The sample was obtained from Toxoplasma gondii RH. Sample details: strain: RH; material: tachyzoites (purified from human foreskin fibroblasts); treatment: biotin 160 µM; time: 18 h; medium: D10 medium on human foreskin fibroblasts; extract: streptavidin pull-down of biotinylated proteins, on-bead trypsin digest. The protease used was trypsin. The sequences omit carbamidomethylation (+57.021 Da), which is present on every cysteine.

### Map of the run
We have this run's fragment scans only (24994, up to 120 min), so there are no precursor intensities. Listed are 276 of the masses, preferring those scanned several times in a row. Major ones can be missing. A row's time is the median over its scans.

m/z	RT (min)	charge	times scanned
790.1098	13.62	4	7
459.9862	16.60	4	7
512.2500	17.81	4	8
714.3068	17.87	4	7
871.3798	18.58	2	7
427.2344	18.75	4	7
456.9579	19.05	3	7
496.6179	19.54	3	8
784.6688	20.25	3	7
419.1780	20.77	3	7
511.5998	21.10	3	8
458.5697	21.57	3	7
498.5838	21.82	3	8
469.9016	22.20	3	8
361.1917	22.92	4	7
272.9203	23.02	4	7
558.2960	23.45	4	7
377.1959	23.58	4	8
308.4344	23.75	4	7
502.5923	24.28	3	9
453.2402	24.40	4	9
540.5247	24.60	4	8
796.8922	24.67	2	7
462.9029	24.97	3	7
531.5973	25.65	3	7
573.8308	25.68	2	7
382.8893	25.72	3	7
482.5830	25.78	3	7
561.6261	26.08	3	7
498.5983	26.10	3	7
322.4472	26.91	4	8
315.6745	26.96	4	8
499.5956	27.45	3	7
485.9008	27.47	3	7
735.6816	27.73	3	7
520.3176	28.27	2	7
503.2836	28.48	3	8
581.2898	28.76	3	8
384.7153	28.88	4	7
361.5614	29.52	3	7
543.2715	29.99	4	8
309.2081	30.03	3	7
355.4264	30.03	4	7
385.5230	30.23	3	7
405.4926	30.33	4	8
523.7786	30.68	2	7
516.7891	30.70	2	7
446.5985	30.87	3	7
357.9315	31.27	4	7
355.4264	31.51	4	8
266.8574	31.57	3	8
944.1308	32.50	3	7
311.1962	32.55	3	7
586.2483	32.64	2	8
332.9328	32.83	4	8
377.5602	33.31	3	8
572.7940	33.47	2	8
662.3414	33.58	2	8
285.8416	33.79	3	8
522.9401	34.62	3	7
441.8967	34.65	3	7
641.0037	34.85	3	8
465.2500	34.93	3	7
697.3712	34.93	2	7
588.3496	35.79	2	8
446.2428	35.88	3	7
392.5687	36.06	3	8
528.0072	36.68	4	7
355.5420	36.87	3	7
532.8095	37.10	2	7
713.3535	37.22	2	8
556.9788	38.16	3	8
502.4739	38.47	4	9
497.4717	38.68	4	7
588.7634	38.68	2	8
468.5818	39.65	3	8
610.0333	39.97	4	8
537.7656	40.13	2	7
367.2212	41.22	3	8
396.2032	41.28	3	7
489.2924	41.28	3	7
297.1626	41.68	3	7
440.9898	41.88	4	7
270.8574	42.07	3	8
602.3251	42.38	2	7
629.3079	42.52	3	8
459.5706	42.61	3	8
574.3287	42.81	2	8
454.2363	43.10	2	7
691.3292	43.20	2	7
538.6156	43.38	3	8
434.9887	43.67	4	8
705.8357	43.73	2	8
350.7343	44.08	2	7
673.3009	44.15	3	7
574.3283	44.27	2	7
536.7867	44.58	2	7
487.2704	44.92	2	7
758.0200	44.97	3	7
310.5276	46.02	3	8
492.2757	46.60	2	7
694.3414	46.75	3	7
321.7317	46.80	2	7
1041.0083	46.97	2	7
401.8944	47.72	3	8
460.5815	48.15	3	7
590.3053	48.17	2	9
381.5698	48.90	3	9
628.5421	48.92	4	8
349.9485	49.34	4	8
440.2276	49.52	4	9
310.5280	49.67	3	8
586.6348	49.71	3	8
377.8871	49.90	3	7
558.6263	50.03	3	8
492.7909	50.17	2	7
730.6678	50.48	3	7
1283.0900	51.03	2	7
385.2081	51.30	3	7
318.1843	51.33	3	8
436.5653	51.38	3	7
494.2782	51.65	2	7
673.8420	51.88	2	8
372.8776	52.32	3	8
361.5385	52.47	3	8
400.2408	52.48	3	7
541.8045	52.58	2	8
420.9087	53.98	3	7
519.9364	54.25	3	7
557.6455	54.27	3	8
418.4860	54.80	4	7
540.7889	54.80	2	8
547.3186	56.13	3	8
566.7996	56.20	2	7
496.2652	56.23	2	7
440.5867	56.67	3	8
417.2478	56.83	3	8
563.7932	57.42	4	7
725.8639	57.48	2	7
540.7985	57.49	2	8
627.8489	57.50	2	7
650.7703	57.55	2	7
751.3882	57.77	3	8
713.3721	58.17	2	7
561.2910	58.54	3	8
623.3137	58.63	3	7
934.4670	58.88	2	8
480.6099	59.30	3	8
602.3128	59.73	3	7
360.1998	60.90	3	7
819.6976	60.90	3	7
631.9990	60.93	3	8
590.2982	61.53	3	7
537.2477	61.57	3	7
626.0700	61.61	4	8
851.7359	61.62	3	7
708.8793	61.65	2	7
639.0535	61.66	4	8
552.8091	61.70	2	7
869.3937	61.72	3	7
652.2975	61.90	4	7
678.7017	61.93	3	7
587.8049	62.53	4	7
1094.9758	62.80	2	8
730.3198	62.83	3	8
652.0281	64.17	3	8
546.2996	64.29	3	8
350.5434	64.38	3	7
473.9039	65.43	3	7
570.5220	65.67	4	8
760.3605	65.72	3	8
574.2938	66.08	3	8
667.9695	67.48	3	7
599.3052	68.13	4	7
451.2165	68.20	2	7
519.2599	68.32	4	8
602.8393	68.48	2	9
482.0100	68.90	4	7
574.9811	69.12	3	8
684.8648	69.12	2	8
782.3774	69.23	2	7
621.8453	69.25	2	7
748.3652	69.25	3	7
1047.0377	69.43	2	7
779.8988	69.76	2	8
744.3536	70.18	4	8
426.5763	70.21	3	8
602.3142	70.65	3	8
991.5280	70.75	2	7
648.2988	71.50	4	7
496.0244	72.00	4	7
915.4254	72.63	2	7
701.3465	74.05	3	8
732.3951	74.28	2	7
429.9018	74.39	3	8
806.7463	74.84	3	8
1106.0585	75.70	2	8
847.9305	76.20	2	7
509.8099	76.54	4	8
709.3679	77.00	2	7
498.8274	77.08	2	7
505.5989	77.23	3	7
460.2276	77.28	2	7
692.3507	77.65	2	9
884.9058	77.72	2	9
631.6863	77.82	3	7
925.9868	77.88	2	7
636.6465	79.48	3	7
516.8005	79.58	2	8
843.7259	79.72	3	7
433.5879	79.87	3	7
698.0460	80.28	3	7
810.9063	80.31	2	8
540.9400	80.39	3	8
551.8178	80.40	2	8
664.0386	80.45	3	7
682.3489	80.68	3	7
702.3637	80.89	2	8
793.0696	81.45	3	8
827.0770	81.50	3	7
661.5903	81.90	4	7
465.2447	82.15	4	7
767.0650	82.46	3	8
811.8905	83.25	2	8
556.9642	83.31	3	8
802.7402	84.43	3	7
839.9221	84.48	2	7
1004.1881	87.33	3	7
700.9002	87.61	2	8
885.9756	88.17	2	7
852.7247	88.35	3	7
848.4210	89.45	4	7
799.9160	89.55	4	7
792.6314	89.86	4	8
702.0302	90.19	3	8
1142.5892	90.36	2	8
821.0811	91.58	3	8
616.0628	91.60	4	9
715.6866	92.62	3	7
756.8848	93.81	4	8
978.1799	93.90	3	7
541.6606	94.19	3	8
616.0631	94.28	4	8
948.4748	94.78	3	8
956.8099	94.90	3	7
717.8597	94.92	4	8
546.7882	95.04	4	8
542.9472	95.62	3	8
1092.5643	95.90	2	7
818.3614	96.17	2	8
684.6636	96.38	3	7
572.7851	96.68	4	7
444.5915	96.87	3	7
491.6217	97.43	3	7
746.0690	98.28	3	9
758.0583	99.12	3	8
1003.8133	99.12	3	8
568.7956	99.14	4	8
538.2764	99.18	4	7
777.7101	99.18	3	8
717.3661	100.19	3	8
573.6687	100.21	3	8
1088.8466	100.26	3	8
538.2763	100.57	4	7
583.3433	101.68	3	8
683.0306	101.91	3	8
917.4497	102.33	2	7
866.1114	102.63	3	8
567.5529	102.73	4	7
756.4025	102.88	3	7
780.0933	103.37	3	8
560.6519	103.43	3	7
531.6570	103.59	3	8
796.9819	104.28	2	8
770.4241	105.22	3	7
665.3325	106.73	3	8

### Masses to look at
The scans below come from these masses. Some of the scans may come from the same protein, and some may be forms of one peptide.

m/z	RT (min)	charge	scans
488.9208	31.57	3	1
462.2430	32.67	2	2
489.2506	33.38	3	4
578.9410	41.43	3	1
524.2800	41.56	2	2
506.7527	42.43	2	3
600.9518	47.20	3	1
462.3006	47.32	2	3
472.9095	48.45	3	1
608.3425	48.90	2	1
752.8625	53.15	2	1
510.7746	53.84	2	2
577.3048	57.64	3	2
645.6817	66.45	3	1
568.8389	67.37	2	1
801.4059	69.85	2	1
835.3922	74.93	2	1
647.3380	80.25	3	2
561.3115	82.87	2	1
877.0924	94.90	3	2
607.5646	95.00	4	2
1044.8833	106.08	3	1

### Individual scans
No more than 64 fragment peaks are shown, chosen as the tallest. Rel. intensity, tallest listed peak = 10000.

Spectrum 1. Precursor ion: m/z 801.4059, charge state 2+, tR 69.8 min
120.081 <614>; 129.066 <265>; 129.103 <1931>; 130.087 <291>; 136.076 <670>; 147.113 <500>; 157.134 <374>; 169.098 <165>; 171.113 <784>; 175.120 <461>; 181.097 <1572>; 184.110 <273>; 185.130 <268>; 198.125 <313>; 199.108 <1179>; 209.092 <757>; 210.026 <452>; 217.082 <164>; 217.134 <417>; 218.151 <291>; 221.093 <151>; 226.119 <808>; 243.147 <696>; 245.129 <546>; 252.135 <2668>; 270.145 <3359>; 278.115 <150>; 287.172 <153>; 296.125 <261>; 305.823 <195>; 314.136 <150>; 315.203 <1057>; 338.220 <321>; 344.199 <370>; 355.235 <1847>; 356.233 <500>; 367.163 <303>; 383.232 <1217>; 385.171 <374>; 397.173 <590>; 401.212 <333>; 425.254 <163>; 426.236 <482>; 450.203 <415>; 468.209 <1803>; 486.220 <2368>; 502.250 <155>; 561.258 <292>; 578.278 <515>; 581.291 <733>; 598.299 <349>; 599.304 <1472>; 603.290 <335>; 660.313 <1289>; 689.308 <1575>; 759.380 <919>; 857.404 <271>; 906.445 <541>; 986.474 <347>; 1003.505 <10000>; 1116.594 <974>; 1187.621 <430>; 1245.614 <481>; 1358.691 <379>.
Peak labels: 147.113 y1 +K, 218.151 y2 +A, 315.203 y3 +P, 603.290 y5 +CQ, 660.313 y6 +G, 759.380 y7 +V, 906.445 y8 +F, 1003.505 y9 +P, 502.250 y9(2+), 1116.594 y10 +I, 1187.621 y11 +A, 217.082 b2 +TD, 314.136 b3 +P, 486.220 b5 +TA, 599.304 b6 +I, 129.103 y1-H2O, 130.087 y1-NH3, 425.254 y4-H2O, 426.236 y4-NH3, 986.474 y9-NH3, 296.125 b3-H2O, 397.173 b4-H2O, 468.209 b5-H2O, 581.291 b6-H2O, 157.134 int(AI-CO), 169.098 int(PA), 171.113 int(PT-CO), 181.097 int(PT-H2O), 185.130 int(AI), 198.125 int(QP-CO), 199.108 int(PT), 217.134 int(PF-CO), 226.119 int(QP), 245.129 int(PF), 252.135 int(PTA-H2O), 270.145 int(PTA), 344.199 int(PFV), 383.232 int(PTAI), 385.171 int(DPTA), 689.308 int(PFVGCQ), 120.081 F immonium
First choice: TDPTAIPFVGCQPAK
Confidence: 0.99
Source protein: Leucyl aminopeptidase LAP (TGVEG_290670, A0A125YKM7)

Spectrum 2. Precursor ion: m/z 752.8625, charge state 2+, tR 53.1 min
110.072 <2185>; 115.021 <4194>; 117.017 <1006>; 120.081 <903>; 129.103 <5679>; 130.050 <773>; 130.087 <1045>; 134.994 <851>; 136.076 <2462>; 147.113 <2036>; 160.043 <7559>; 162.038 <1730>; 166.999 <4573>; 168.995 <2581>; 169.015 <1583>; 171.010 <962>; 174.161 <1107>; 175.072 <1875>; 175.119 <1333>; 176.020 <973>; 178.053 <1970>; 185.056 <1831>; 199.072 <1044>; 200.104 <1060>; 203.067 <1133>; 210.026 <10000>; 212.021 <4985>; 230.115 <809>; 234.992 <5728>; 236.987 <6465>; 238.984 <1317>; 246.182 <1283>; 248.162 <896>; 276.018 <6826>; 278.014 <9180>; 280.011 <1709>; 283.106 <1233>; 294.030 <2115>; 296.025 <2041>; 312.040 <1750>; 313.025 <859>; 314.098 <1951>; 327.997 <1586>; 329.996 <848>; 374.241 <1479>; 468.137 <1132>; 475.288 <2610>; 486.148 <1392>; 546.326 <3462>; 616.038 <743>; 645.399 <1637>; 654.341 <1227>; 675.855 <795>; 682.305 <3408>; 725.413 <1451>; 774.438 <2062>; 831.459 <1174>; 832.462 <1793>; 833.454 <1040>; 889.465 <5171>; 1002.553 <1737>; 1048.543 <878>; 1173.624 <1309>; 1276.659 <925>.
Peak labels: 147.113 y1 +K, 246.182 y2 +V, 374.241 y3 +Q, 475.288 y4 +T, 546.326 y5 +A, 645.399 y6 +V, 774.438 y7 +E, 889.465 y8 +D, 1002.553 y9 +L, 1173.624 y11 +GN, 203.067 b2 +DS, 129.103 y1-H2O, 130.087 y1-NH3, 185.056 b2-H2O, 314.098 b3-H2O, 486.148 b5-NH3, 175.072 a2
First choice: DSEGNLDEVATQVK
Confidence: 0.99
Source protein: Eukaryotic translation initiation factor 5A (BN1205_000540, A0A0F7V824)

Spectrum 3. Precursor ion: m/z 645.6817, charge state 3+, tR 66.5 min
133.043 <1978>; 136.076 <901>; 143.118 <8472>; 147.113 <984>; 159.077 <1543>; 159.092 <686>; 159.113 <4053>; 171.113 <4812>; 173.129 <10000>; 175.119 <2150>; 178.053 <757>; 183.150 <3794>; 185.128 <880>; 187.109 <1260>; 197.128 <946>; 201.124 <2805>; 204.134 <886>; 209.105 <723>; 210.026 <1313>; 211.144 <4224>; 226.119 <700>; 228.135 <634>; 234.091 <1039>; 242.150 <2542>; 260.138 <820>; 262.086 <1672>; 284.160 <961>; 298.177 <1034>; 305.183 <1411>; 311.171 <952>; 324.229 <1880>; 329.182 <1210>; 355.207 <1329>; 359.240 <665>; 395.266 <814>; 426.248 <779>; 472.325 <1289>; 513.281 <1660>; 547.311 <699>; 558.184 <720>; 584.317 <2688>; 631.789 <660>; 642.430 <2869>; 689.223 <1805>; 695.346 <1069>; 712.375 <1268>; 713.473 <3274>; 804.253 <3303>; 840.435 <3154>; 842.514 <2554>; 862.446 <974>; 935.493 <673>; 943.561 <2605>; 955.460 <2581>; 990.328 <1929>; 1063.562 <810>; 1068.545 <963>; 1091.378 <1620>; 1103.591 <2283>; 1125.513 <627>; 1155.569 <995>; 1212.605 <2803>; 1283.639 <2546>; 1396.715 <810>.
Peak labels: 147.113 y1 +K, 355.207 y3 +HA, 426.248 y4 +A, 513.281 y5 +S, 584.317 y6 +A, 712.375 y7 +Q, 840.435 y9 +GA, 955.460 y10 +D, 1068.545 y11 +L, 1155.569 y12 +S, 1212.605 y13 +G, 1283.639 y14 +A, 1396.715 y15 +L, 171.113 b2 +GL, 242.150 b3 +A, 329.182 b4 +S, 201.124 y2-NH3, 695.346 y7-NH3, 311.171 b4-H2O, 143.118 a2, 298.177 int(SPL), 324.229 int(PLL), 395.266 int(PLLA)
First choice: GLASPLLAGSLDGAQASAHAK
Confidence: 0.99
Source protein: RNA recognition motif domain-containing protein (BN1205_015220, B9PGV5)

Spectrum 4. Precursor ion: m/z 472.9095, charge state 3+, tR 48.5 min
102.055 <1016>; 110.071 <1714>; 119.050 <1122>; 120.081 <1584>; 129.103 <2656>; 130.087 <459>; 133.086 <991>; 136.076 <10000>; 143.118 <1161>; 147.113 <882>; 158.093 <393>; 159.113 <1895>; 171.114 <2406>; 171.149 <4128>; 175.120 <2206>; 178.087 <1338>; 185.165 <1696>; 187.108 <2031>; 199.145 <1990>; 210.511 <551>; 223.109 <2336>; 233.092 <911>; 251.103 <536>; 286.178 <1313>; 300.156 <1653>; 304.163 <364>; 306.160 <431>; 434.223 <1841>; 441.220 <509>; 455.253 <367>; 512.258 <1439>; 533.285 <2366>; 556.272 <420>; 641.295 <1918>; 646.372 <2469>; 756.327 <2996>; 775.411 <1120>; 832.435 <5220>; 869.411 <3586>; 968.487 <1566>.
Peak labels: 175.120 y1 +R, 304.163 y2 +E, 441.220 y3 +H, 512.258 y4 +A, 641.295 y5 +E, 756.327 y6 +D, 869.411 y7 +L, 968.487 y8 +V, 251.103 b2 +YS, 158.093 y1-NH3, 233.092 b2-H2O, 223.109 a2, 159.113 int(SV-CO), 171.149 int(VV-CO), 187.108 int(SV), 199.145 int(VV), 286.178 int(SVV), 102.055 E immonium, 110.071 H immonium, 136.076 Y immonium
First choice: YSVVVLDEAHER
Confidence: 0.99
Source protein: RNA helicase (BN1205_022010, B6KK38)

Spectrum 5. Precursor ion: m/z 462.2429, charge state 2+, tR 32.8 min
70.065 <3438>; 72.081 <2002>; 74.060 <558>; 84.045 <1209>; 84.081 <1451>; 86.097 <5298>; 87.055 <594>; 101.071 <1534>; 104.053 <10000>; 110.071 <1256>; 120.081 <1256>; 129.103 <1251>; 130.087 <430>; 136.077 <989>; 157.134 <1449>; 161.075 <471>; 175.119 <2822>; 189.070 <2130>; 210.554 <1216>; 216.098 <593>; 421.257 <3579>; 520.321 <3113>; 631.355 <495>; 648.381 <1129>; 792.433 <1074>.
Peak labels: 175.119 y1 +R, 421.257 y3 +FV, 520.321 y4 +V, 648.381 y5 +Q, 792.433 y7 +GS, 189.070 b2 +MG, 631.355 y5-NH3, 161.075 a2, 216.098 int(SQ), 72.081 V immonium, 84.045 Q-NH3 immonium, 101.071 Q immonium, 104.053 M immonium, 120.081 F immonium
First choice: MGSQVFVR
Confidence: 0.99
Source protein: Leucyl aminopeptidase LAP (TGVEG_290670, A0A125YKM7)

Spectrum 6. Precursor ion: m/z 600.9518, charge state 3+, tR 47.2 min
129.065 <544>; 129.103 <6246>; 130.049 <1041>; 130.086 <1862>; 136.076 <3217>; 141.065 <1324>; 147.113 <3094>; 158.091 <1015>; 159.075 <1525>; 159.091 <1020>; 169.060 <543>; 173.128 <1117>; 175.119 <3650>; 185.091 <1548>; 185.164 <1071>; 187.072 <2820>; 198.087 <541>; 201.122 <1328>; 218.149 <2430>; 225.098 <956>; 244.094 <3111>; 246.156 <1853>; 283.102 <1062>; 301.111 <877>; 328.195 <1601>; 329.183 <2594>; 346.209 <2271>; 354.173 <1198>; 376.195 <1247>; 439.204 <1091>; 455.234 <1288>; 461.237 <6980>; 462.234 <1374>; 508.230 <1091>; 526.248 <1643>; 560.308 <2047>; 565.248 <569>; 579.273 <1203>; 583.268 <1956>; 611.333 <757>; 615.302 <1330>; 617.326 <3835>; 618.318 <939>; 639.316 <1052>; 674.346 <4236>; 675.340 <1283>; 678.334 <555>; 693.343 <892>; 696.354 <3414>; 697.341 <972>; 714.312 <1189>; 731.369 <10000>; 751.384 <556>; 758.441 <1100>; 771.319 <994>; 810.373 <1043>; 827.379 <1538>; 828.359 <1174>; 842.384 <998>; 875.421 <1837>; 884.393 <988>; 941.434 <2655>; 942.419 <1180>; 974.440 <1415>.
Peak labels: 147.113 y1 +K, 218.149 y2 +A, 346.209 y3 +Q, 461.237 y4 +D, 560.308 y5 +V, 617.326 y6 +G, 674.346 y7 +G, 731.369 y8 +G, 974.440 y11 +GGE, 439.204 b4, 526.248 b5 +S, 639.316 b6 +L, 696.354 b7 +G, 827.379 b8 +M, 941.434 b10 +GG, 129.103 y1-H2O, 130.086 y1-NH3, 201.122 y2-NH3, 329.183 y3-NH3, 842.384 y9-H2O, 508.230 b5-H2O, 678.334 b7-H2O, 611.333 a6, 159.075 int(GE-CO), 169.060 int(GE-H2O), 187.072 int(GE), 225.098 int(HS), 244.094 int(DQ)
First choice: LGMHSLGMGGEGGGVDQAK
Confidence: 0.99
Source protein: RNA recognition motif domain-containing protein (BN1205_015220, B9PGV5)

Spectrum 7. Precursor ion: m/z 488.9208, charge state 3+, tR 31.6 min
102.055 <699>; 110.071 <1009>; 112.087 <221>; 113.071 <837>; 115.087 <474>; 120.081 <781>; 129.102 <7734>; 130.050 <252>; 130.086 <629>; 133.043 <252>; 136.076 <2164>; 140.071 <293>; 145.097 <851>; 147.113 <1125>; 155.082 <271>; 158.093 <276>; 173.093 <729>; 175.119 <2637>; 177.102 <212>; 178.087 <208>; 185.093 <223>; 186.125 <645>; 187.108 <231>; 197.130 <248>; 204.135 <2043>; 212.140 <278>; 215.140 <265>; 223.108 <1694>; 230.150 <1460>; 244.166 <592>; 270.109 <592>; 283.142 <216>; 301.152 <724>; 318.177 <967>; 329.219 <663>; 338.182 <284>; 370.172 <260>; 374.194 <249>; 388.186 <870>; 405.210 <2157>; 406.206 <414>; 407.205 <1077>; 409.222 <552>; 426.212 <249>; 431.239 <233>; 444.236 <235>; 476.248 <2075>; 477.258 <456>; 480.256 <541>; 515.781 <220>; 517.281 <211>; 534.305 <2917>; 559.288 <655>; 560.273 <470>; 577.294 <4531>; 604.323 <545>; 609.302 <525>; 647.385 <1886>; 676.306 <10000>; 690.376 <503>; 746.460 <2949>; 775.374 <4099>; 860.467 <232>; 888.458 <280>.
Peak labels: 147.113 y1 +K, 204.135 y2 +G, 318.177 y3 +N, 405.210 y4 +S, 476.248 y5 +A, 577.294 y6 +T, 690.376 y7 +I, 407.205 b3 +SYR, 676.306 b6 +PGD, 775.374 b7 +V, 888.458 b8 +I, 129.102 y1-H2O, 130.086 y1-NH3, 186.125 y2-H2O, 187.108 y2-NH3, 301.152 y3-NH3, 559.288 y6-H2O, 560.273 y6-NH3, 223.108 a2, 860.467 a8, 145.097 int(TA-CO), 155.082 int(PG), 173.093 int(TA), 197.130 int(IT-H2O), 215.140 int(IT), 270.109 int(PGD), 426.212 int(RPGD), 112.087 R-NH3 immonium, 136.076 Y immonium
First choice: SYRPGDVITASNGK
Confidence: 0.99
Source protein: Leucyl aminopeptidase LAP (TGVEG_290670, A0A125YKM7)

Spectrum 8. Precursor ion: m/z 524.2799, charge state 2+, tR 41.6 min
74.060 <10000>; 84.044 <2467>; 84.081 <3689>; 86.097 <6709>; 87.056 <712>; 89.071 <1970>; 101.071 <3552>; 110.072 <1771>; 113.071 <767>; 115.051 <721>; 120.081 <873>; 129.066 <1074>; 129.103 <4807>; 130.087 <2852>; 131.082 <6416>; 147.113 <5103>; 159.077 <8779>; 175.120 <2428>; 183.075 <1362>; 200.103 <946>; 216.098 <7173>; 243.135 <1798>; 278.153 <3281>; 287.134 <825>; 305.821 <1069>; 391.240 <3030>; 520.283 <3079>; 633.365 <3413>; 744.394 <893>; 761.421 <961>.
Peak labels: 147.113 y1 +K, 278.153 y2 +M, 391.240 y3 +L, 520.283 y4 +E, 633.365 y5 +I, 761.421 y6 +Q, 159.077 b2 +TG, 216.098 b3 +G, 287.134 b4 +A, 129.103 y1-H2O, 130.087 y1-NH3, 744.394 y6-NH3, 74.060 a1, 131.082 a2, 87.056 int(GG-CO), 115.051 int(GG), 129.066 int(GA), 200.103 int(AQ), 243.135 int(IE), 84.044 E-H2O immonium, 84.081 K-NH3 immonium, 86.097 L/I immonium, 101.071 Q immonium
First choice: TGGAQIELMK
Confidence: 0.99
Source protein: Leucyl aminopeptidase LAP (TGVEG_290670, A0A125YKM7)

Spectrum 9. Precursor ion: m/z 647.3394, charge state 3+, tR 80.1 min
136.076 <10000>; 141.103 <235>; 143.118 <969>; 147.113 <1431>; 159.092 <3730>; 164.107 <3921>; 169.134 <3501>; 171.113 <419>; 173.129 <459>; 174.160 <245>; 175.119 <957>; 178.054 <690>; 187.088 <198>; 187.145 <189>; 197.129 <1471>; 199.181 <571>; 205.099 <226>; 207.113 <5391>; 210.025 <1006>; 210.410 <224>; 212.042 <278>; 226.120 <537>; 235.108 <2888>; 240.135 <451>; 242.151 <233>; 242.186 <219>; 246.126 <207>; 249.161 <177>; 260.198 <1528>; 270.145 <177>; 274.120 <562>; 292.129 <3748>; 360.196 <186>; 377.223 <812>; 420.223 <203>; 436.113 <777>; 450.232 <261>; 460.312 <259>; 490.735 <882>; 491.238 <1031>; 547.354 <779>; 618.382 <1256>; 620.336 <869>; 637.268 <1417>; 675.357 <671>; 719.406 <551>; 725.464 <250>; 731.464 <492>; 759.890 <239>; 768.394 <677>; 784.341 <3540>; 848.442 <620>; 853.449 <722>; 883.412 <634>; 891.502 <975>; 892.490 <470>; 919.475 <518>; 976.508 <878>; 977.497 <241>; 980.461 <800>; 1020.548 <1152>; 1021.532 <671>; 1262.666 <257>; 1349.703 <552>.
Peak labels: 147.113 y1 +K, 260.198 y2 +L, 187.145 y3(2+) +I, 460.312 y4 +S, 547.354 y5 +S, 618.382 y6 +A, 731.464 y7 +L, 891.502 y8 +C, 1020.548 y9 +E, 1262.666 y11 +NK, 1349.703 y12 +S, 675.357 y12(2+), 768.394 y13(2+) +W, 853.449 y15(2+) +GL, 235.108 b2 +YA, 292.129 b3 +G, 242.186 y2-H2O, 759.890 y13-NH3(2+), 274.120 b3-H2O, 207.113 a2, 143.118 int(GL-CO), 171.113 int(GL), 242.151 int(AGL), 136.076 Y immonium, 159.092 W immonium
First choice: YAGLWSNKECLASSILK
Confidence: 0.99
Source protein: Leucyl aminopeptidase LAP (TGVEG_290670, A0A125YKM7)

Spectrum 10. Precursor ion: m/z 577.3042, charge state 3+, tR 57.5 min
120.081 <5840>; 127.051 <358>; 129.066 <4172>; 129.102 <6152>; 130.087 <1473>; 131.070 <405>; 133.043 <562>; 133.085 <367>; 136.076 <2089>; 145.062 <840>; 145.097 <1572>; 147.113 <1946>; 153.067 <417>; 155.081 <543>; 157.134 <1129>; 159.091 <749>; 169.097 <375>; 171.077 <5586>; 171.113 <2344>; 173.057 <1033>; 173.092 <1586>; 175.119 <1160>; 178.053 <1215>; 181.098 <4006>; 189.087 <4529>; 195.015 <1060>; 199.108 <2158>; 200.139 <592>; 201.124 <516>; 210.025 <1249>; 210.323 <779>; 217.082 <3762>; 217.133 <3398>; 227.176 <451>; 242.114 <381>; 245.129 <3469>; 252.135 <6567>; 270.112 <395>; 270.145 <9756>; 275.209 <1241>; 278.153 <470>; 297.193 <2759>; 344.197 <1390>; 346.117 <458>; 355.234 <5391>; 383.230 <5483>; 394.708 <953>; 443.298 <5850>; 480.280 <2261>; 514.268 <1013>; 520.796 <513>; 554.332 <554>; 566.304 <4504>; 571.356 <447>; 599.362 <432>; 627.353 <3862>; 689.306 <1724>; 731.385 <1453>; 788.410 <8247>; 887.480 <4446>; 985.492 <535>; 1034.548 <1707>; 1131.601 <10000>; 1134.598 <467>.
Against scan 1, the neutral mass is about 128.09 Da heavier. Recurring here: scan 1's b2 and y1. Moved by the same mass: that scan's y3 to 443.298 (y4 here), y5 to 731.385 (y6 here), y6 to 788.410 (y7 here), y7 to 887.480 (y8 here), y8 to 1034.548 (y9 here).
Peak labels: 147.113 y1 +K, 275.209 y2 +K, 443.298 y4 +PA, 571.356 y5 +Q, 731.385 y6 +C, 788.410 y7 +G, 394.708 y7(2+), 887.480 y8 +V, 1034.548 y9 +F, 1131.601 y10 +P, 566.304 y10(2+), 217.082 b2 +TD, 129.102 y1-H2O, 130.087 y1-NH3, 554.332 y5-NH3, 189.087 a2, 252.135 int(PTA-H2O), 270.145 int(PTA), 297.193 int(PAK), 344.197 int(PFV), 346.117 int(GCQ), 383.230 int(PTAI), 480.280 int(PTAIP), 627.353 int(PTAIPF), 689.306 int(PFVGCQ), 120.081 F immonium, 133.043 C(cam) immonium
First choice: TDPTAIPFVGCQPAKK
Confidence: 0.99
Source protein: Leucyl aminopeptidase LAP (TGVEG_290670, A0A125YKM7)

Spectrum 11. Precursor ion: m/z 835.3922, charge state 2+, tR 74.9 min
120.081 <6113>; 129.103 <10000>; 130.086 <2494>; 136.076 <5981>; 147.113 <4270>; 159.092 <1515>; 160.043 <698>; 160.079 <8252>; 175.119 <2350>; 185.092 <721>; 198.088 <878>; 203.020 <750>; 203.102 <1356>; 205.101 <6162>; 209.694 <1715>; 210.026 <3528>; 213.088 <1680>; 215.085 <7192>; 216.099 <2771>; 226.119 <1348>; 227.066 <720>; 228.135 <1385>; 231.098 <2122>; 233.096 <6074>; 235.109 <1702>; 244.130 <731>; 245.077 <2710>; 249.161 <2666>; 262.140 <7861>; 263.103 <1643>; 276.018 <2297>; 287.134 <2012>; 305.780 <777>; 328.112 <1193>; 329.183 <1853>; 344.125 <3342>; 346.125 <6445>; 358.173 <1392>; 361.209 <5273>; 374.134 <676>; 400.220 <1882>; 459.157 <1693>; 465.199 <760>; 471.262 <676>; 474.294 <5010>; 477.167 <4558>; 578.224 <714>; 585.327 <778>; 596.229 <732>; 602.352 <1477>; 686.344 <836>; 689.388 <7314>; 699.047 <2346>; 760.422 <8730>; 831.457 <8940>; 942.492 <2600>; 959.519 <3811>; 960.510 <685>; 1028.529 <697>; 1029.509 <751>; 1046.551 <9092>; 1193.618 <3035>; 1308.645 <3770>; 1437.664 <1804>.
Peak labels: 147.113 y1 +K, 262.140 y2 +D, 361.209 y3 +V, 474.294 y4 +L, 602.352 y5 +Q, 689.388 y6 +S, 760.422 y7 +A, 831.457 y8 +A, 959.519 y9 +Q, 1046.551 y10 +S, 1193.618 y11 +F, 1308.645 y12 +D, 233.096 b2 +MT, 477.167 b4 +ED, 129.103 y1-H2O, 130.086 y1-NH3, 244.130 y2-H2O, 585.327 y5-NH3, 942.492 y9-NH3, 471.262 y9-H2O(2+), 215.085 b2-H2O, 344.125 b3-H2O, 459.157 b4-H2O, 205.101 a2, 198.088 int(SQ-H2O), 203.102 int(TE-CO), 213.088 int(TE-H2O), 216.099 int(SQ), 227.066 int(ED-H2O), 231.098 int(TE), 235.109 int(FS), 245.077 int(ED), 263.103 int(DF), 287.134 int(SQA), 328.112 int(TED-H2O), 329.183 int(SQL), 346.125 int(TED), 358.173 int(SQAA), 400.220 int(ASQL), 120.081 F immonium
First choice: MTEDFSQAASQLVDK
Confidence: 0.99
Source protein: 26S proteasome non-ATPase regulatory subunit,putative (BN1205_073380, B9PKI5)

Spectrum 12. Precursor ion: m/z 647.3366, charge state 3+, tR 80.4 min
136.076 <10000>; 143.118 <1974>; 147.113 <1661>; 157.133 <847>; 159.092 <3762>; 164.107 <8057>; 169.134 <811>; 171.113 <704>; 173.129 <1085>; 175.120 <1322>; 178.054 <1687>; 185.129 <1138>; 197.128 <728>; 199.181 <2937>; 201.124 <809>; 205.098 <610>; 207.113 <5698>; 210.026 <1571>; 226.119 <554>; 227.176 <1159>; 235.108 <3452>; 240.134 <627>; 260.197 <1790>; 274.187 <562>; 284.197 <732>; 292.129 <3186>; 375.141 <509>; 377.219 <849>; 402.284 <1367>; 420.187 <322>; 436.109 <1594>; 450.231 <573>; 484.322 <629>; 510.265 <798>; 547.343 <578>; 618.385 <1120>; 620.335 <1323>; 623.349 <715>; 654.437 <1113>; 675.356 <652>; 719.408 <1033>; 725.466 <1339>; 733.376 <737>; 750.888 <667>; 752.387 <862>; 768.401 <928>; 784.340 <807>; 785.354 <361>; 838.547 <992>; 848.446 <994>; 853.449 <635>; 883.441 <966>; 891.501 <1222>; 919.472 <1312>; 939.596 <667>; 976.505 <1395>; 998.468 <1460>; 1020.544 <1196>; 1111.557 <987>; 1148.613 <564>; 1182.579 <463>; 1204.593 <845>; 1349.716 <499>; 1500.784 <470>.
Same precursor as scan 9 and at about the same time. Recurring here: that scan's y5, y6, y8, y9, y12, y12(2+), y13(2+) and y15(2+).
Peak labels: 147.113 y1 +K, 260.197 y2 +L, 547.343 y5 +SSI, 618.385 y6 +A, 891.501 y8 +CL, 1020.544 y9 +E, 1148.613 y10 +K, 1349.716 y12 +SN, 675.356 y12(2+), 768.401 y13(2+) +W, 853.449 y15(2+) +GL, 235.108 b2 +YA, 292.129 b3 +G, 207.113 a2, 143.118 int(GL-CO), 157.133 int(LA-CO), 171.113 int(GL), 173.129 int(SI-CO), 185.129 int(LA), 199.181 int(IL-CO), 201.124 int(SI), 227.176 int(IL), 136.076 Y immonium, 159.092 W immonium
First choice: YAGLWSNKECLASSILK
Confidence: 0.99
Source protein: Leucyl aminopeptidase LAP (TGVEG_290670, A0A125YKM7)

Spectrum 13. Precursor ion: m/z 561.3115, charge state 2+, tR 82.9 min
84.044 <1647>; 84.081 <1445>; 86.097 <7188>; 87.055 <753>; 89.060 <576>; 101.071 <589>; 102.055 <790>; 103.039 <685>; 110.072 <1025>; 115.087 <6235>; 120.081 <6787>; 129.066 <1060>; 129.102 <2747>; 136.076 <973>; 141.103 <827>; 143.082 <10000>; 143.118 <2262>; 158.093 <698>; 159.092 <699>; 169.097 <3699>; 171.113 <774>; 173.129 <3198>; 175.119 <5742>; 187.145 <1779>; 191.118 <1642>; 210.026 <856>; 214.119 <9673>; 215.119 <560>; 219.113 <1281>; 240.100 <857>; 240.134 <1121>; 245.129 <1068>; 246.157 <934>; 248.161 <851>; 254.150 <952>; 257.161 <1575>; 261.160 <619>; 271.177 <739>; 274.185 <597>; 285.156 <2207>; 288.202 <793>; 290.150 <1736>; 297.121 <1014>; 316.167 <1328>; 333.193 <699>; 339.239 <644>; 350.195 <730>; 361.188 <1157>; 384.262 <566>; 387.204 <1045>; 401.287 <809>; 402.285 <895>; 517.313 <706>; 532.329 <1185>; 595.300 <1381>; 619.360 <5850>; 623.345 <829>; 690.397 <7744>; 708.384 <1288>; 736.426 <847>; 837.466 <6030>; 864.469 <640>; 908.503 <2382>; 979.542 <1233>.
Peak labels: 175.119 y1 +R, 288.202 y2 +L, 401.287 y3 +L, 532.329 y4 +M, 619.360 y5 +S, 690.397 y6 +A, 837.466 y7 +F, 908.503 y8 +A, 979.542 y9 +A, 143.082 b2 +AA, 214.119 b3 +A, 285.156 b4 +A, 158.093 y1-NH3, 271.177 y2-NH3, 384.262 y3-NH3, 115.087 a2, 257.161 a4, 191.118 int(AF-CO), 219.113 int(AF), 290.150 int(AAF), 361.188 int(AAAF), 86.097 L/I immonium, 120.081 F immonium
First choice: AAAAFASMLLR
Confidence: 0.99
Source protein: Leucyl aminopeptidase LAP (TGVEG_290670, A0A125YKM7)

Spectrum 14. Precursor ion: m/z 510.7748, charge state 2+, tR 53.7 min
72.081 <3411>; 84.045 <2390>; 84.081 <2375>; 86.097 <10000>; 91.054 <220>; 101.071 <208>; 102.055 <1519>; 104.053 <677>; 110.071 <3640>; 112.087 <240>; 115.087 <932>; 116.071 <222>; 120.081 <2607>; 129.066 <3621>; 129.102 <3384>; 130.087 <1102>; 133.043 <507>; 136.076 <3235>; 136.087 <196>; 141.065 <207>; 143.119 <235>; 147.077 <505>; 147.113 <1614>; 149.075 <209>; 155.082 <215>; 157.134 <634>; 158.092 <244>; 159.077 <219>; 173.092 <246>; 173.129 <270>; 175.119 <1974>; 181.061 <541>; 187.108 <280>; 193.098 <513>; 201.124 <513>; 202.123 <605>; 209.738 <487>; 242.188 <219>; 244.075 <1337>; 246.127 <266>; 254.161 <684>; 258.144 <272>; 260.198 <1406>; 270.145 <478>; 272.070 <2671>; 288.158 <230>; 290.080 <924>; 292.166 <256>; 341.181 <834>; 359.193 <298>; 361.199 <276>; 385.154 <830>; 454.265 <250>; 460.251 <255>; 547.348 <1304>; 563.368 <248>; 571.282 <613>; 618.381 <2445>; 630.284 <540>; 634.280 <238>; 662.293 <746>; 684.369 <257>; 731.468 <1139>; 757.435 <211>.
Relative to scan 12, this peptide measures about 919.45 Da lighter. Recurring here: that scan's y1, y2, y5 and y6.
Peak labels: 147.113 y1 +K, 260.198 y2 +L, 547.348 y5 +SSI, 618.381 y6 +A, 731.468 y7 +L, 290.080 b2 +EC, 129.102 y1-H2O, 130.087 y1-NH3, 242.188 y2-H2O, 272.070 b2-H2O, 385.154 b3-H2O, 102.055 a1, 270.145 int(SSI-H2O), 288.158 int(SSI), 359.193 int(LASS), 84.045 E-H2O immonium, 84.081 K-NH3 immonium, 86.097 L/I immonium, 133.043 C(cam) immonium
First choice: ECLASSILK
Confidence: 0.99
Source protein: Leucyl aminopeptidase LAP (TGVEG_290670, A0A125YKM7)

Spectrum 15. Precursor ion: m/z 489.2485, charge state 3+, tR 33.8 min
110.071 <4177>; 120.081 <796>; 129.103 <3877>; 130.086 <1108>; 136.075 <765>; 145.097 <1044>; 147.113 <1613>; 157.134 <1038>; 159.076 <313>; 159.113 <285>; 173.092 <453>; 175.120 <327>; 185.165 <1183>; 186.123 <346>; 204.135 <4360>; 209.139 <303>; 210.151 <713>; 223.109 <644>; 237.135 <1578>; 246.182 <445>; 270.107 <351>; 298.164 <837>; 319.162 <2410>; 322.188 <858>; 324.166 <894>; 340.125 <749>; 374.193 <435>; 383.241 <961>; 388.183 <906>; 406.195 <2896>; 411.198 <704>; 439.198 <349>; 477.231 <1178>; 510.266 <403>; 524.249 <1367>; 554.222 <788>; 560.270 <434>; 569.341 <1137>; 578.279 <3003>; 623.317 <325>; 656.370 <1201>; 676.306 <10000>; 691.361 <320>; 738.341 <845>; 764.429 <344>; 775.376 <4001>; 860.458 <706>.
Relative to scan 7, the neutral mass is about 0.98 Da heavier. Recurring here: that scan's b6, b7, y1 and y2. Moved by the same mass: that scan's y3 to 319.162, y4 to 406.195, y5 to 477.231, y6 to 578.279, y7 to 691.361.
Peak labels: 147.113 y1 +K, 204.135 y2 +G, 319.162 y3 +N[+0.9840], 406.195 y4 +S, 477.231 y5 +A, 578.279 y6 +T, 691.361 y7 +I, 676.306 b6, 775.376 b7 +V, 129.103 y1-H2O, 130.086 y1-NH3, 186.123 y2-H2O, 388.183 y4-H2O, 560.270 y6-H2O, 223.109 a2, 145.097 int(TA-CO), 159.076 int(AS), 173.092 int(TA), 270.107 int(PGD), 136.075 Y immonium
First choice: SYRPGDVITASN[+0.9840]GK
Confidence: 0.99
Source protein: Leucyl aminopeptidase LAP (TGVEG_290670, A0A125YKM7)

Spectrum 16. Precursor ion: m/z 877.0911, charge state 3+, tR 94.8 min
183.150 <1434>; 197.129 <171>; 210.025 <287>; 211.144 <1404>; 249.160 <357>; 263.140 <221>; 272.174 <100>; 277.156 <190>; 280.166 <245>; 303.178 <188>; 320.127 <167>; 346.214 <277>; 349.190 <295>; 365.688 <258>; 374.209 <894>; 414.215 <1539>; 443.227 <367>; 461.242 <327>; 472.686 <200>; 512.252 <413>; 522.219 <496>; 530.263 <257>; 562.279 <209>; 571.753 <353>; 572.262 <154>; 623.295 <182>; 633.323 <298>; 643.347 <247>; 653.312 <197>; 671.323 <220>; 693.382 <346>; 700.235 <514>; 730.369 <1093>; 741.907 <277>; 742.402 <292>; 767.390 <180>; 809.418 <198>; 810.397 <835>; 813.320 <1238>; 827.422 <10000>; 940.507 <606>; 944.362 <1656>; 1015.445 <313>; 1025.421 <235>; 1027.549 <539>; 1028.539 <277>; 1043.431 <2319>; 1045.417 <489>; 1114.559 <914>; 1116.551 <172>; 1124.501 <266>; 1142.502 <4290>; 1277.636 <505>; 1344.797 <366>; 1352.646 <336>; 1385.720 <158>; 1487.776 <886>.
Peak labels: 303.178 y2 +QR, 562.279 y4 +MQ, 730.369 y6 +PA, 365.688 y6(2+), 827.422 y7 +P, 414.215 y7(2+), 940.507 y8 +L, 1277.636 y11 +YSS, 1487.776 y13 +PL, 700.235 b6, 813.320 b7 +L, 944.362 b8 +M, 472.686 b8(2+), 1043.431 b9 +V, 522.219 b9(2+), 1142.502 b10 +V, 571.753 b10(2+), 1352.646 b12 +PL, 810.397 y7-NH3, 1025.421 b9-H2O, 1124.501 b10-H2O, 183.150 int(PL-CO), 197.129 int(VP), 211.144 int(PL), 249.160 int(LY-CO), 277.156 int(LY), 374.209 int(PLY), 461.242 int(PLYS), 653.312 int(PPAMQQ)
First choice: HSECGELMVVPLYSSLPPAMQQR
Confidence: 0.99
Source protein: RNA helicase (BN1205_022010, B6KK38)

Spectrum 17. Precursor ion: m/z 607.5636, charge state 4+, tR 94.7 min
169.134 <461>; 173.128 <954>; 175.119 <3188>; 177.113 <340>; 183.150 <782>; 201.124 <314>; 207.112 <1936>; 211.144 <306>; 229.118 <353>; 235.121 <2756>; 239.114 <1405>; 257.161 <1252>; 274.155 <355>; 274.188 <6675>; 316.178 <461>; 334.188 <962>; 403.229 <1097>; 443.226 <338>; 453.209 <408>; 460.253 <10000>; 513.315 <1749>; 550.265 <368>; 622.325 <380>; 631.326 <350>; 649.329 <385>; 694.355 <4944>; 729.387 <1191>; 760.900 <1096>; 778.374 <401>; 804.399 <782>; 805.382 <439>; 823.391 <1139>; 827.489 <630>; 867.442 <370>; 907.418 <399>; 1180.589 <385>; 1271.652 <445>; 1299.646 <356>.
Peak labels: 175.119 y1 +R, 274.188 y2 +V, 403.229 y3 +E, 460.253 y4 +G, 694.355 y6 +SF, 823.391 y7 +E, 1180.589 y10 +PIF, 760.900 y13(2+) +ALR, 334.188 b3 +VPH, 649.329 b6 +TVD, 778.374 b7 +E, 907.418 b8 +E, 729.387 b13(2+), 867.442 b15(2+) +FE, 257.161 y2-NH3, 443.226 y4-NH3, 805.382 y7-H2O, 316.178 b3-H2O, 631.326 b6-H2O, 169.134 a2, 173.128 int(TV-CO), 183.150 int(PI-CO), 201.124 int(TV), 211.144 int(PI), 229.118 int(EV), 235.121 int(PH), 239.114 int(HT), 453.209 int(HTVD), 550.265 int(PHTVD)
First choice: VPHTVDEEALRPIFESFGEVR
Confidence: 0.99
Source protein: RNA recognition motif domain-containing protein (BN1205_015220, B9PGV5)

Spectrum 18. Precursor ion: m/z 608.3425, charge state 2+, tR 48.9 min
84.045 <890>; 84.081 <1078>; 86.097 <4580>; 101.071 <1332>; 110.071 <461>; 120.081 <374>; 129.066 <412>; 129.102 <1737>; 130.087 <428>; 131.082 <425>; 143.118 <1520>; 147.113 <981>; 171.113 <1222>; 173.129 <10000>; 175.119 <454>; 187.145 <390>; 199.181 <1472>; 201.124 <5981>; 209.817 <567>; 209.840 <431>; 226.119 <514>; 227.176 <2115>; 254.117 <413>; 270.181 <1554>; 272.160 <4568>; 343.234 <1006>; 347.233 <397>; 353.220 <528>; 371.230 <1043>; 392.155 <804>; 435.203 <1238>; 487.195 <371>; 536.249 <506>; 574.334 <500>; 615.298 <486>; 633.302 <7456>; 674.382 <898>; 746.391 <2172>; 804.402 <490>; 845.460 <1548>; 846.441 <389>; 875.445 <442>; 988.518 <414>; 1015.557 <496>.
Peak labels: 147.113 y1 +K, 435.203 y3 +CQ, 536.249 y4 +T, 633.302 y5 +P, 746.391 y6 +L, 845.460 y7 +V, 1015.557 y9 +AV, 201.124 b2 +TV, 272.160 b3 +A, 371.230 b4 +V, 129.102 y1-H2O, 130.087 y1-NH3, 615.298 y5-H2O, 353.220 b4-H2O, 173.129 a2, 343.234 a4, 143.118 int(VA-CO), 171.113 int(VA), 270.181 int(VAV), 487.195 int(PTCQ), 84.045 Q-NH3 immonium, 84.081 K-NH3 immonium, 86.097 L/I immonium, 101.071 Q immonium
First choice: TVAVVLPTCQK
Confidence: 0.99
Source protein: Leucyl aminopeptidase LAP (TGVEG_290670, A0A125YKM7)

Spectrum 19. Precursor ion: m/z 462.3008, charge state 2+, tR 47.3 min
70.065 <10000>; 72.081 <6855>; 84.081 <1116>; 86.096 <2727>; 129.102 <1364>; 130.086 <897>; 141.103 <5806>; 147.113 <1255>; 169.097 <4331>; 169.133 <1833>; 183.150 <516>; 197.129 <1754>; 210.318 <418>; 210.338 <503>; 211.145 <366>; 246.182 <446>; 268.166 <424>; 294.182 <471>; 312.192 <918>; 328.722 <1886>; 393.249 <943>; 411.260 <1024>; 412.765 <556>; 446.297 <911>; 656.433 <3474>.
Peak labels: 147.113 y1 +K, 246.182 y2 +V, 446.297 y4 +TV, 656.433 y6 +PL, 328.722 y6(2+), 412.765 y8(2+) +PA, 197.129 b2 +VP, 268.166 b3 +A, 129.102 y1-H2O, 130.086 y1-NH3, 169.133 a2, 141.103 int(PA-CO), 169.097 int(PA), 183.150 int(PL-CO), 211.145 int(PL), 294.182 int(PLT-H2O), 312.192 int(PLT), 411.260 int(PLTV), 70.065 P immonium, 72.081 V immonium, 84.081 K-NH3 immonium, 86.096 L/I immonium
First choice: VPAPLTVVK
Confidence: 0.99
Source protein: Leucyl aminopeptidase LAP (TGVEG_290670, A0A125YKM7)

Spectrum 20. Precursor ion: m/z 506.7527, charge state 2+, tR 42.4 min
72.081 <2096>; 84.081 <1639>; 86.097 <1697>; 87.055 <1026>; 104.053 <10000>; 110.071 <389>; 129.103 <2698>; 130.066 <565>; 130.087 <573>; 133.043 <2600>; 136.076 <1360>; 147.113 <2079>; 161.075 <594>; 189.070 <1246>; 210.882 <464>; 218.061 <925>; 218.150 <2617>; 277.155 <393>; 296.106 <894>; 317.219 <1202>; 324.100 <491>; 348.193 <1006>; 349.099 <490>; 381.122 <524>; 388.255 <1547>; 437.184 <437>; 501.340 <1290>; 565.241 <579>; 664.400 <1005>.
Peak labels: 147.113 y1 +K, 218.150 y2 +A, 317.219 y3 +V, 388.255 y4 +A, 501.340 y5 +L, 664.400 y6 +Y, 189.070 b2 +MG, 349.099 b3 +C, 129.103 y1-H2O, 130.087 y1-NH3, 161.075 a2, 218.061 int(GC), 277.155 int(YL), 296.106 int(CY-CO), 324.100 int(CY), 348.193 int(YLA), 381.122 int(GCY), 437.184 int(CYL), 72.081 V immonium, 84.081 K-NH3 immonium, 86.097 L/I immonium, 104.053 M immonium, 133.043 C(cam) immonium, 136.076 Y immonium
First choice: MGCYLAVAK
Confidence: 0.99
Source protein: Leucyl aminopeptidase LAP (TGVEG_290670, A0A125YKM7)

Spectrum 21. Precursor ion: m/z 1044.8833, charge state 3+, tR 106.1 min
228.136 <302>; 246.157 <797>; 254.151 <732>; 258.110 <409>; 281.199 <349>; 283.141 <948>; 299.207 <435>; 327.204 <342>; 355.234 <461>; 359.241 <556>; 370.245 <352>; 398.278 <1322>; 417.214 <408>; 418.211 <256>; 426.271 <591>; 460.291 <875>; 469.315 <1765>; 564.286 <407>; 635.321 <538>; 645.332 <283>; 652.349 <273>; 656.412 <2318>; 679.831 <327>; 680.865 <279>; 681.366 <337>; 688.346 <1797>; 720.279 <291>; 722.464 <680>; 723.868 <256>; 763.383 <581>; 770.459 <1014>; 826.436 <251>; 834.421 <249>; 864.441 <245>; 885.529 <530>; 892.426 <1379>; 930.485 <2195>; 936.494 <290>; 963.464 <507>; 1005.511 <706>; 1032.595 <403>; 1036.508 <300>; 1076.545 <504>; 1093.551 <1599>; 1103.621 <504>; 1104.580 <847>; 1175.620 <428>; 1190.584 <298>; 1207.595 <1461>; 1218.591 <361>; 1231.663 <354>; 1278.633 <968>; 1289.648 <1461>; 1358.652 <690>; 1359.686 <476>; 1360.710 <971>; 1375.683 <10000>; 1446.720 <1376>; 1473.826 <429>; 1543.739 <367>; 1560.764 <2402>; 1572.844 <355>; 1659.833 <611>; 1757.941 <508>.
Peak labels: 246.157 y2 +AR, 359.241 y3 +L, 460.291 y4 +T, 656.412 y6 +PV, 770.459 y7 +N, 930.485 y8 +C, 1093.551 y9 +Y, 1207.595 y10 +N, 1278.633 y11 +A, 1375.683 y12 +P, 688.346 y12(2+), 1446.720 y13 +A, 723.868 y13(2+), 1560.764 y14 +N, 1659.833 y15 +V, 299.207 b3 +AKV, 398.278 b4 +V, 469.315 b5 +A, 722.464 b8 +PGV, 885.529 b9 +Y, 1032.595 b10 +F, 1103.621 b11 +A, 680.865 b13(2+) +QE, 1473.826 b14 +L, 1757.941 b17 +VNA, 1190.584 y10-NH3, 1358.652 y12-NH3, 679.831 y12-NH3(2+), 1543.739 y14-NH3, 1359.686 y25-NH3(2+), 281.199 b3-H2O, 254.151 int(PGV), 258.110 int(QE), 283.141 int(NAP), 327.204 int(LVN), 417.214 int(PGVY), 564.286 int(PGVYF), 635.321 int(PGVYFA), 720.279 int(PANYCN), 681.366 b13(2+) isotope
First choice: AKVVAPGVYFAQELVNAPANYCNPVTLAR
Confidence: 0.99
Source protein: Leucyl aminopeptidase LAP (TGVEG_290670, A0A125YKM7)

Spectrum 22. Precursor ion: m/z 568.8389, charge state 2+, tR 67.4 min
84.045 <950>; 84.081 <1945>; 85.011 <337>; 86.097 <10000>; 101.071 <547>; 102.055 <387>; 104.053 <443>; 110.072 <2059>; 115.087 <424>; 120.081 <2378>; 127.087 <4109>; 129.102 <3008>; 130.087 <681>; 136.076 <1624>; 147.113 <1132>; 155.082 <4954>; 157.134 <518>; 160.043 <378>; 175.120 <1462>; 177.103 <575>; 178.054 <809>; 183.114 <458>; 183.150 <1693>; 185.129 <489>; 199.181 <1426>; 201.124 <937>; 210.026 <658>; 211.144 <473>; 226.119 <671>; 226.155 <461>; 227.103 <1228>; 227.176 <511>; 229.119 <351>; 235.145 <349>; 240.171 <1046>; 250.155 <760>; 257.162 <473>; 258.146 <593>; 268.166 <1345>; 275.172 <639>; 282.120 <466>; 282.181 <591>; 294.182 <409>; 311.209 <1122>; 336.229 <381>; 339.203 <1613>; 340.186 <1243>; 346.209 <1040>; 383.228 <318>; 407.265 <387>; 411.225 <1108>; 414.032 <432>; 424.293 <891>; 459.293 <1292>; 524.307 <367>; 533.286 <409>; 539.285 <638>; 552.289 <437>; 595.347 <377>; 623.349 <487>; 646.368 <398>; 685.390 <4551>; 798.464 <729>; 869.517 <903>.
Peak labels: 147.113 y1 +K, 275.172 y2 +Q, 346.209 y3 +A, 459.293 y4 +L, 685.390 y6 +PE, 869.517 y8 +AL, 155.082 b2 +GP, 268.166 b3 +I, 339.203 b4 +A, 129.102 y1-H2O, 130.087 y1-NH3, 257.162 y2-H2O, 258.146 y2-NH3, 250.155 b3-H2O, 127.087 a2, 240.171 a3, 311.209 a4, 157.134 int(IA-CO), 183.150 int(PI-CO), 185.129 int(IA), 211.144 int(PI), 227.103 int(PE), 282.181 int(PIA), 340.186 int(LPE), 411.225 int(ALPE), 539.285 int(PELAQ), 84.045 E-H2O immonium, 84.081 K-NH3 immonium, 86.097 L/I immonium, 101.071 Q immonium, 102.055 E immonium
First choice: GPIALPELAQK
Confidence: 0.99
Source protein: Leucyl aminopeptidase LAP (TGVEG_290670, A0A125YKM7)

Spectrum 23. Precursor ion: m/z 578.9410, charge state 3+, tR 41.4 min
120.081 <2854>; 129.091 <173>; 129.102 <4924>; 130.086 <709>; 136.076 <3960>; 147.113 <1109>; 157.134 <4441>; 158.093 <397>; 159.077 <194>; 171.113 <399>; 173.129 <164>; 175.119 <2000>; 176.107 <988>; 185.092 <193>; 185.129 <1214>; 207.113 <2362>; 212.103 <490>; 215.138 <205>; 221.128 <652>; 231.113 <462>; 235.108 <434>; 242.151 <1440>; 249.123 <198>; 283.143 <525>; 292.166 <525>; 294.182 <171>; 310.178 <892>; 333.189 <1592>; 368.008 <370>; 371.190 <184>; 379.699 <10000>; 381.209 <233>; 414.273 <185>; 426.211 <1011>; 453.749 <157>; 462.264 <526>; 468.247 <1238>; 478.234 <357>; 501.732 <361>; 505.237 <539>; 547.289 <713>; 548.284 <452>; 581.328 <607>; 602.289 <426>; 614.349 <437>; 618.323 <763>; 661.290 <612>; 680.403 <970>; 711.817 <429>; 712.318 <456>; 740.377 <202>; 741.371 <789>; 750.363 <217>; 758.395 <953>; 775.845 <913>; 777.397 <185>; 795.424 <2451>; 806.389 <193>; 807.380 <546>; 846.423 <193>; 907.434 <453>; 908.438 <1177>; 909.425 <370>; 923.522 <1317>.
Peak labels: 175.119 y1 +R, 333.189 y3 +SA, 505.237 y5 +GD, 758.395 y7 +PR, 379.699 y7(2+), 501.732 y9(2+) +ED, 661.290 y12(2+) +GFD, 711.817 y13(2+) +T, 775.845 y15(2+) +GA, 185.129 b2 +AL, 242.151 b3 +G, 618.323 b7, 158.093 y1-NH3, 740.377 y7-H2O, 741.371 y7-NH3, 371.190 y7-NH3(2+), 157.134 a2, 159.077 int(TG), 171.113 int(LG), 426.211 int(DPRG), 120.081 F immonium, 712.318 y13(2+) isotope
First choice: ALGATGFDEDPRGDSAR
Confidence: 0.99
Source protein: RNA helicase (BN1205_022010, B6KK38)
Further peaks fit a co-eluting peptide: AYKDVLSAYK, 2+, precursor 579.31. Ions: 147.113 y1, 235.108 b2, 310.178 y2, 468.247 y4, 581.328 y5, 680.403 y6, 795.424 y7, 923.522 y8

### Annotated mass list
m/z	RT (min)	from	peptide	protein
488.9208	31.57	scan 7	SYRPGDVITASNGK	Leucyl aminopeptidase LAP (A0A125YKM7)
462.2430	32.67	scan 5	MGSQVFVR	Leucyl aminopeptidase LAP (A0A125YKM7)
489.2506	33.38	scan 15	SYRPGDVITASN[+0.9840]GK	Leucyl aminopeptidase LAP (A0A125YKM7)
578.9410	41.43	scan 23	ALGATGFDEDPRGDSAR	RNA helicase (B6KK38)
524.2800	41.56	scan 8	TGGAQIELMK	Leucyl aminopeptidase LAP (A0A125YKM7)
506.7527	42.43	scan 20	MGCYLAVAK	Leucyl aminopeptidase LAP (A0A125YKM7)
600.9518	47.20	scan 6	LGMHSLGMGGEGGGVDQAK	RNA recognition motif domain-containing protein (B9PGV5)
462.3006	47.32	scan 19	VPAPLTVVK	Leucyl aminopeptidase LAP (A0A125YKM7)
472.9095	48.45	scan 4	YSVVVLDEAHER	RNA helicase (B6KK38)
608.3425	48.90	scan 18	TVAVVLPTCQK	Leucyl aminopeptidase LAP (A0A125YKM7)
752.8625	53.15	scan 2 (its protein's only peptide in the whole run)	DSEGNLDEVATQVK	Eukaryotic translation initiation factor 5A (A0A0F7V824) (rests on one peptide)
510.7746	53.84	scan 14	ECLASSILK	Leucyl aminopeptidase LAP (A0A125YKM7)
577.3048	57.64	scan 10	TDPTAIPFVGCQPAKK	Leucyl aminopeptidase LAP (A0A125YKM7)
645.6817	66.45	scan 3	GLASPLLAGSLDGAQASAHAK	RNA recognition motif domain-containing protein (B9PGV5)
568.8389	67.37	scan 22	GPIALPELAQK	Leucyl aminopeptidase LAP (A0A125YKM7)
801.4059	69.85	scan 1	TDPTAIPFVGCQPAK	Leucyl aminopeptidase LAP (A0A125YKM7)
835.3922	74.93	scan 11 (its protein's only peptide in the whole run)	MTEDFSQAASQLVDK	26S proteasome non-ATPase regulatory subunit,putative (B9PKI5) (rests on one peptide)
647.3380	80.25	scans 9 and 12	YAGLWSNKECLASSILK	Leucyl aminopeptidase LAP (A0A125YKM7)
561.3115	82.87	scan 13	AAAAFASMLLR	Leucyl aminopeptidase LAP (A0A125YKM7)
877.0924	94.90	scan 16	HSECGELMVVPLYSSLPPAMQQR	RNA helicase (B6KK38)
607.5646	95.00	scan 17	VPHTVDEEALRPIFESFGEVR	RNA recognition motif domain-containing protein (B9PGV5)
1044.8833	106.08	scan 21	AKVVAPGVYFAQELVNAPANYCNPVTLAR	Leucyl aminopeptidase LAP (A0A125YKM7)

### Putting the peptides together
- Scans 1, 5, 7, 8, 9, 10, 12, 13, 14, 15, 18, 19, 20, 21 and 22: 13 peptides of Leucyl aminopeptidase LAP (TGVEG_290670, A0A125YKM7). These scans cover residues 222-246, 287-297, 320-327, 358-368, 376-386, 456-484, 510-518, 558-567, 608-621 and 670-686 of its 781 residues.
- Scans 3, 6 and 17: 3 peptides of RNA recognition motif domain-containing protein (BN1205_015220, B9PGV5). These scans cover residues 23-43, 109-129 and 188-206 of its 648 residues.
- Scans 4, 16 and 23: 3 peptides of RNA helicase (BN1205_022010, B6KK38). These scans cover residues 15-31, 238-249 and 359-381 of its 801 residues.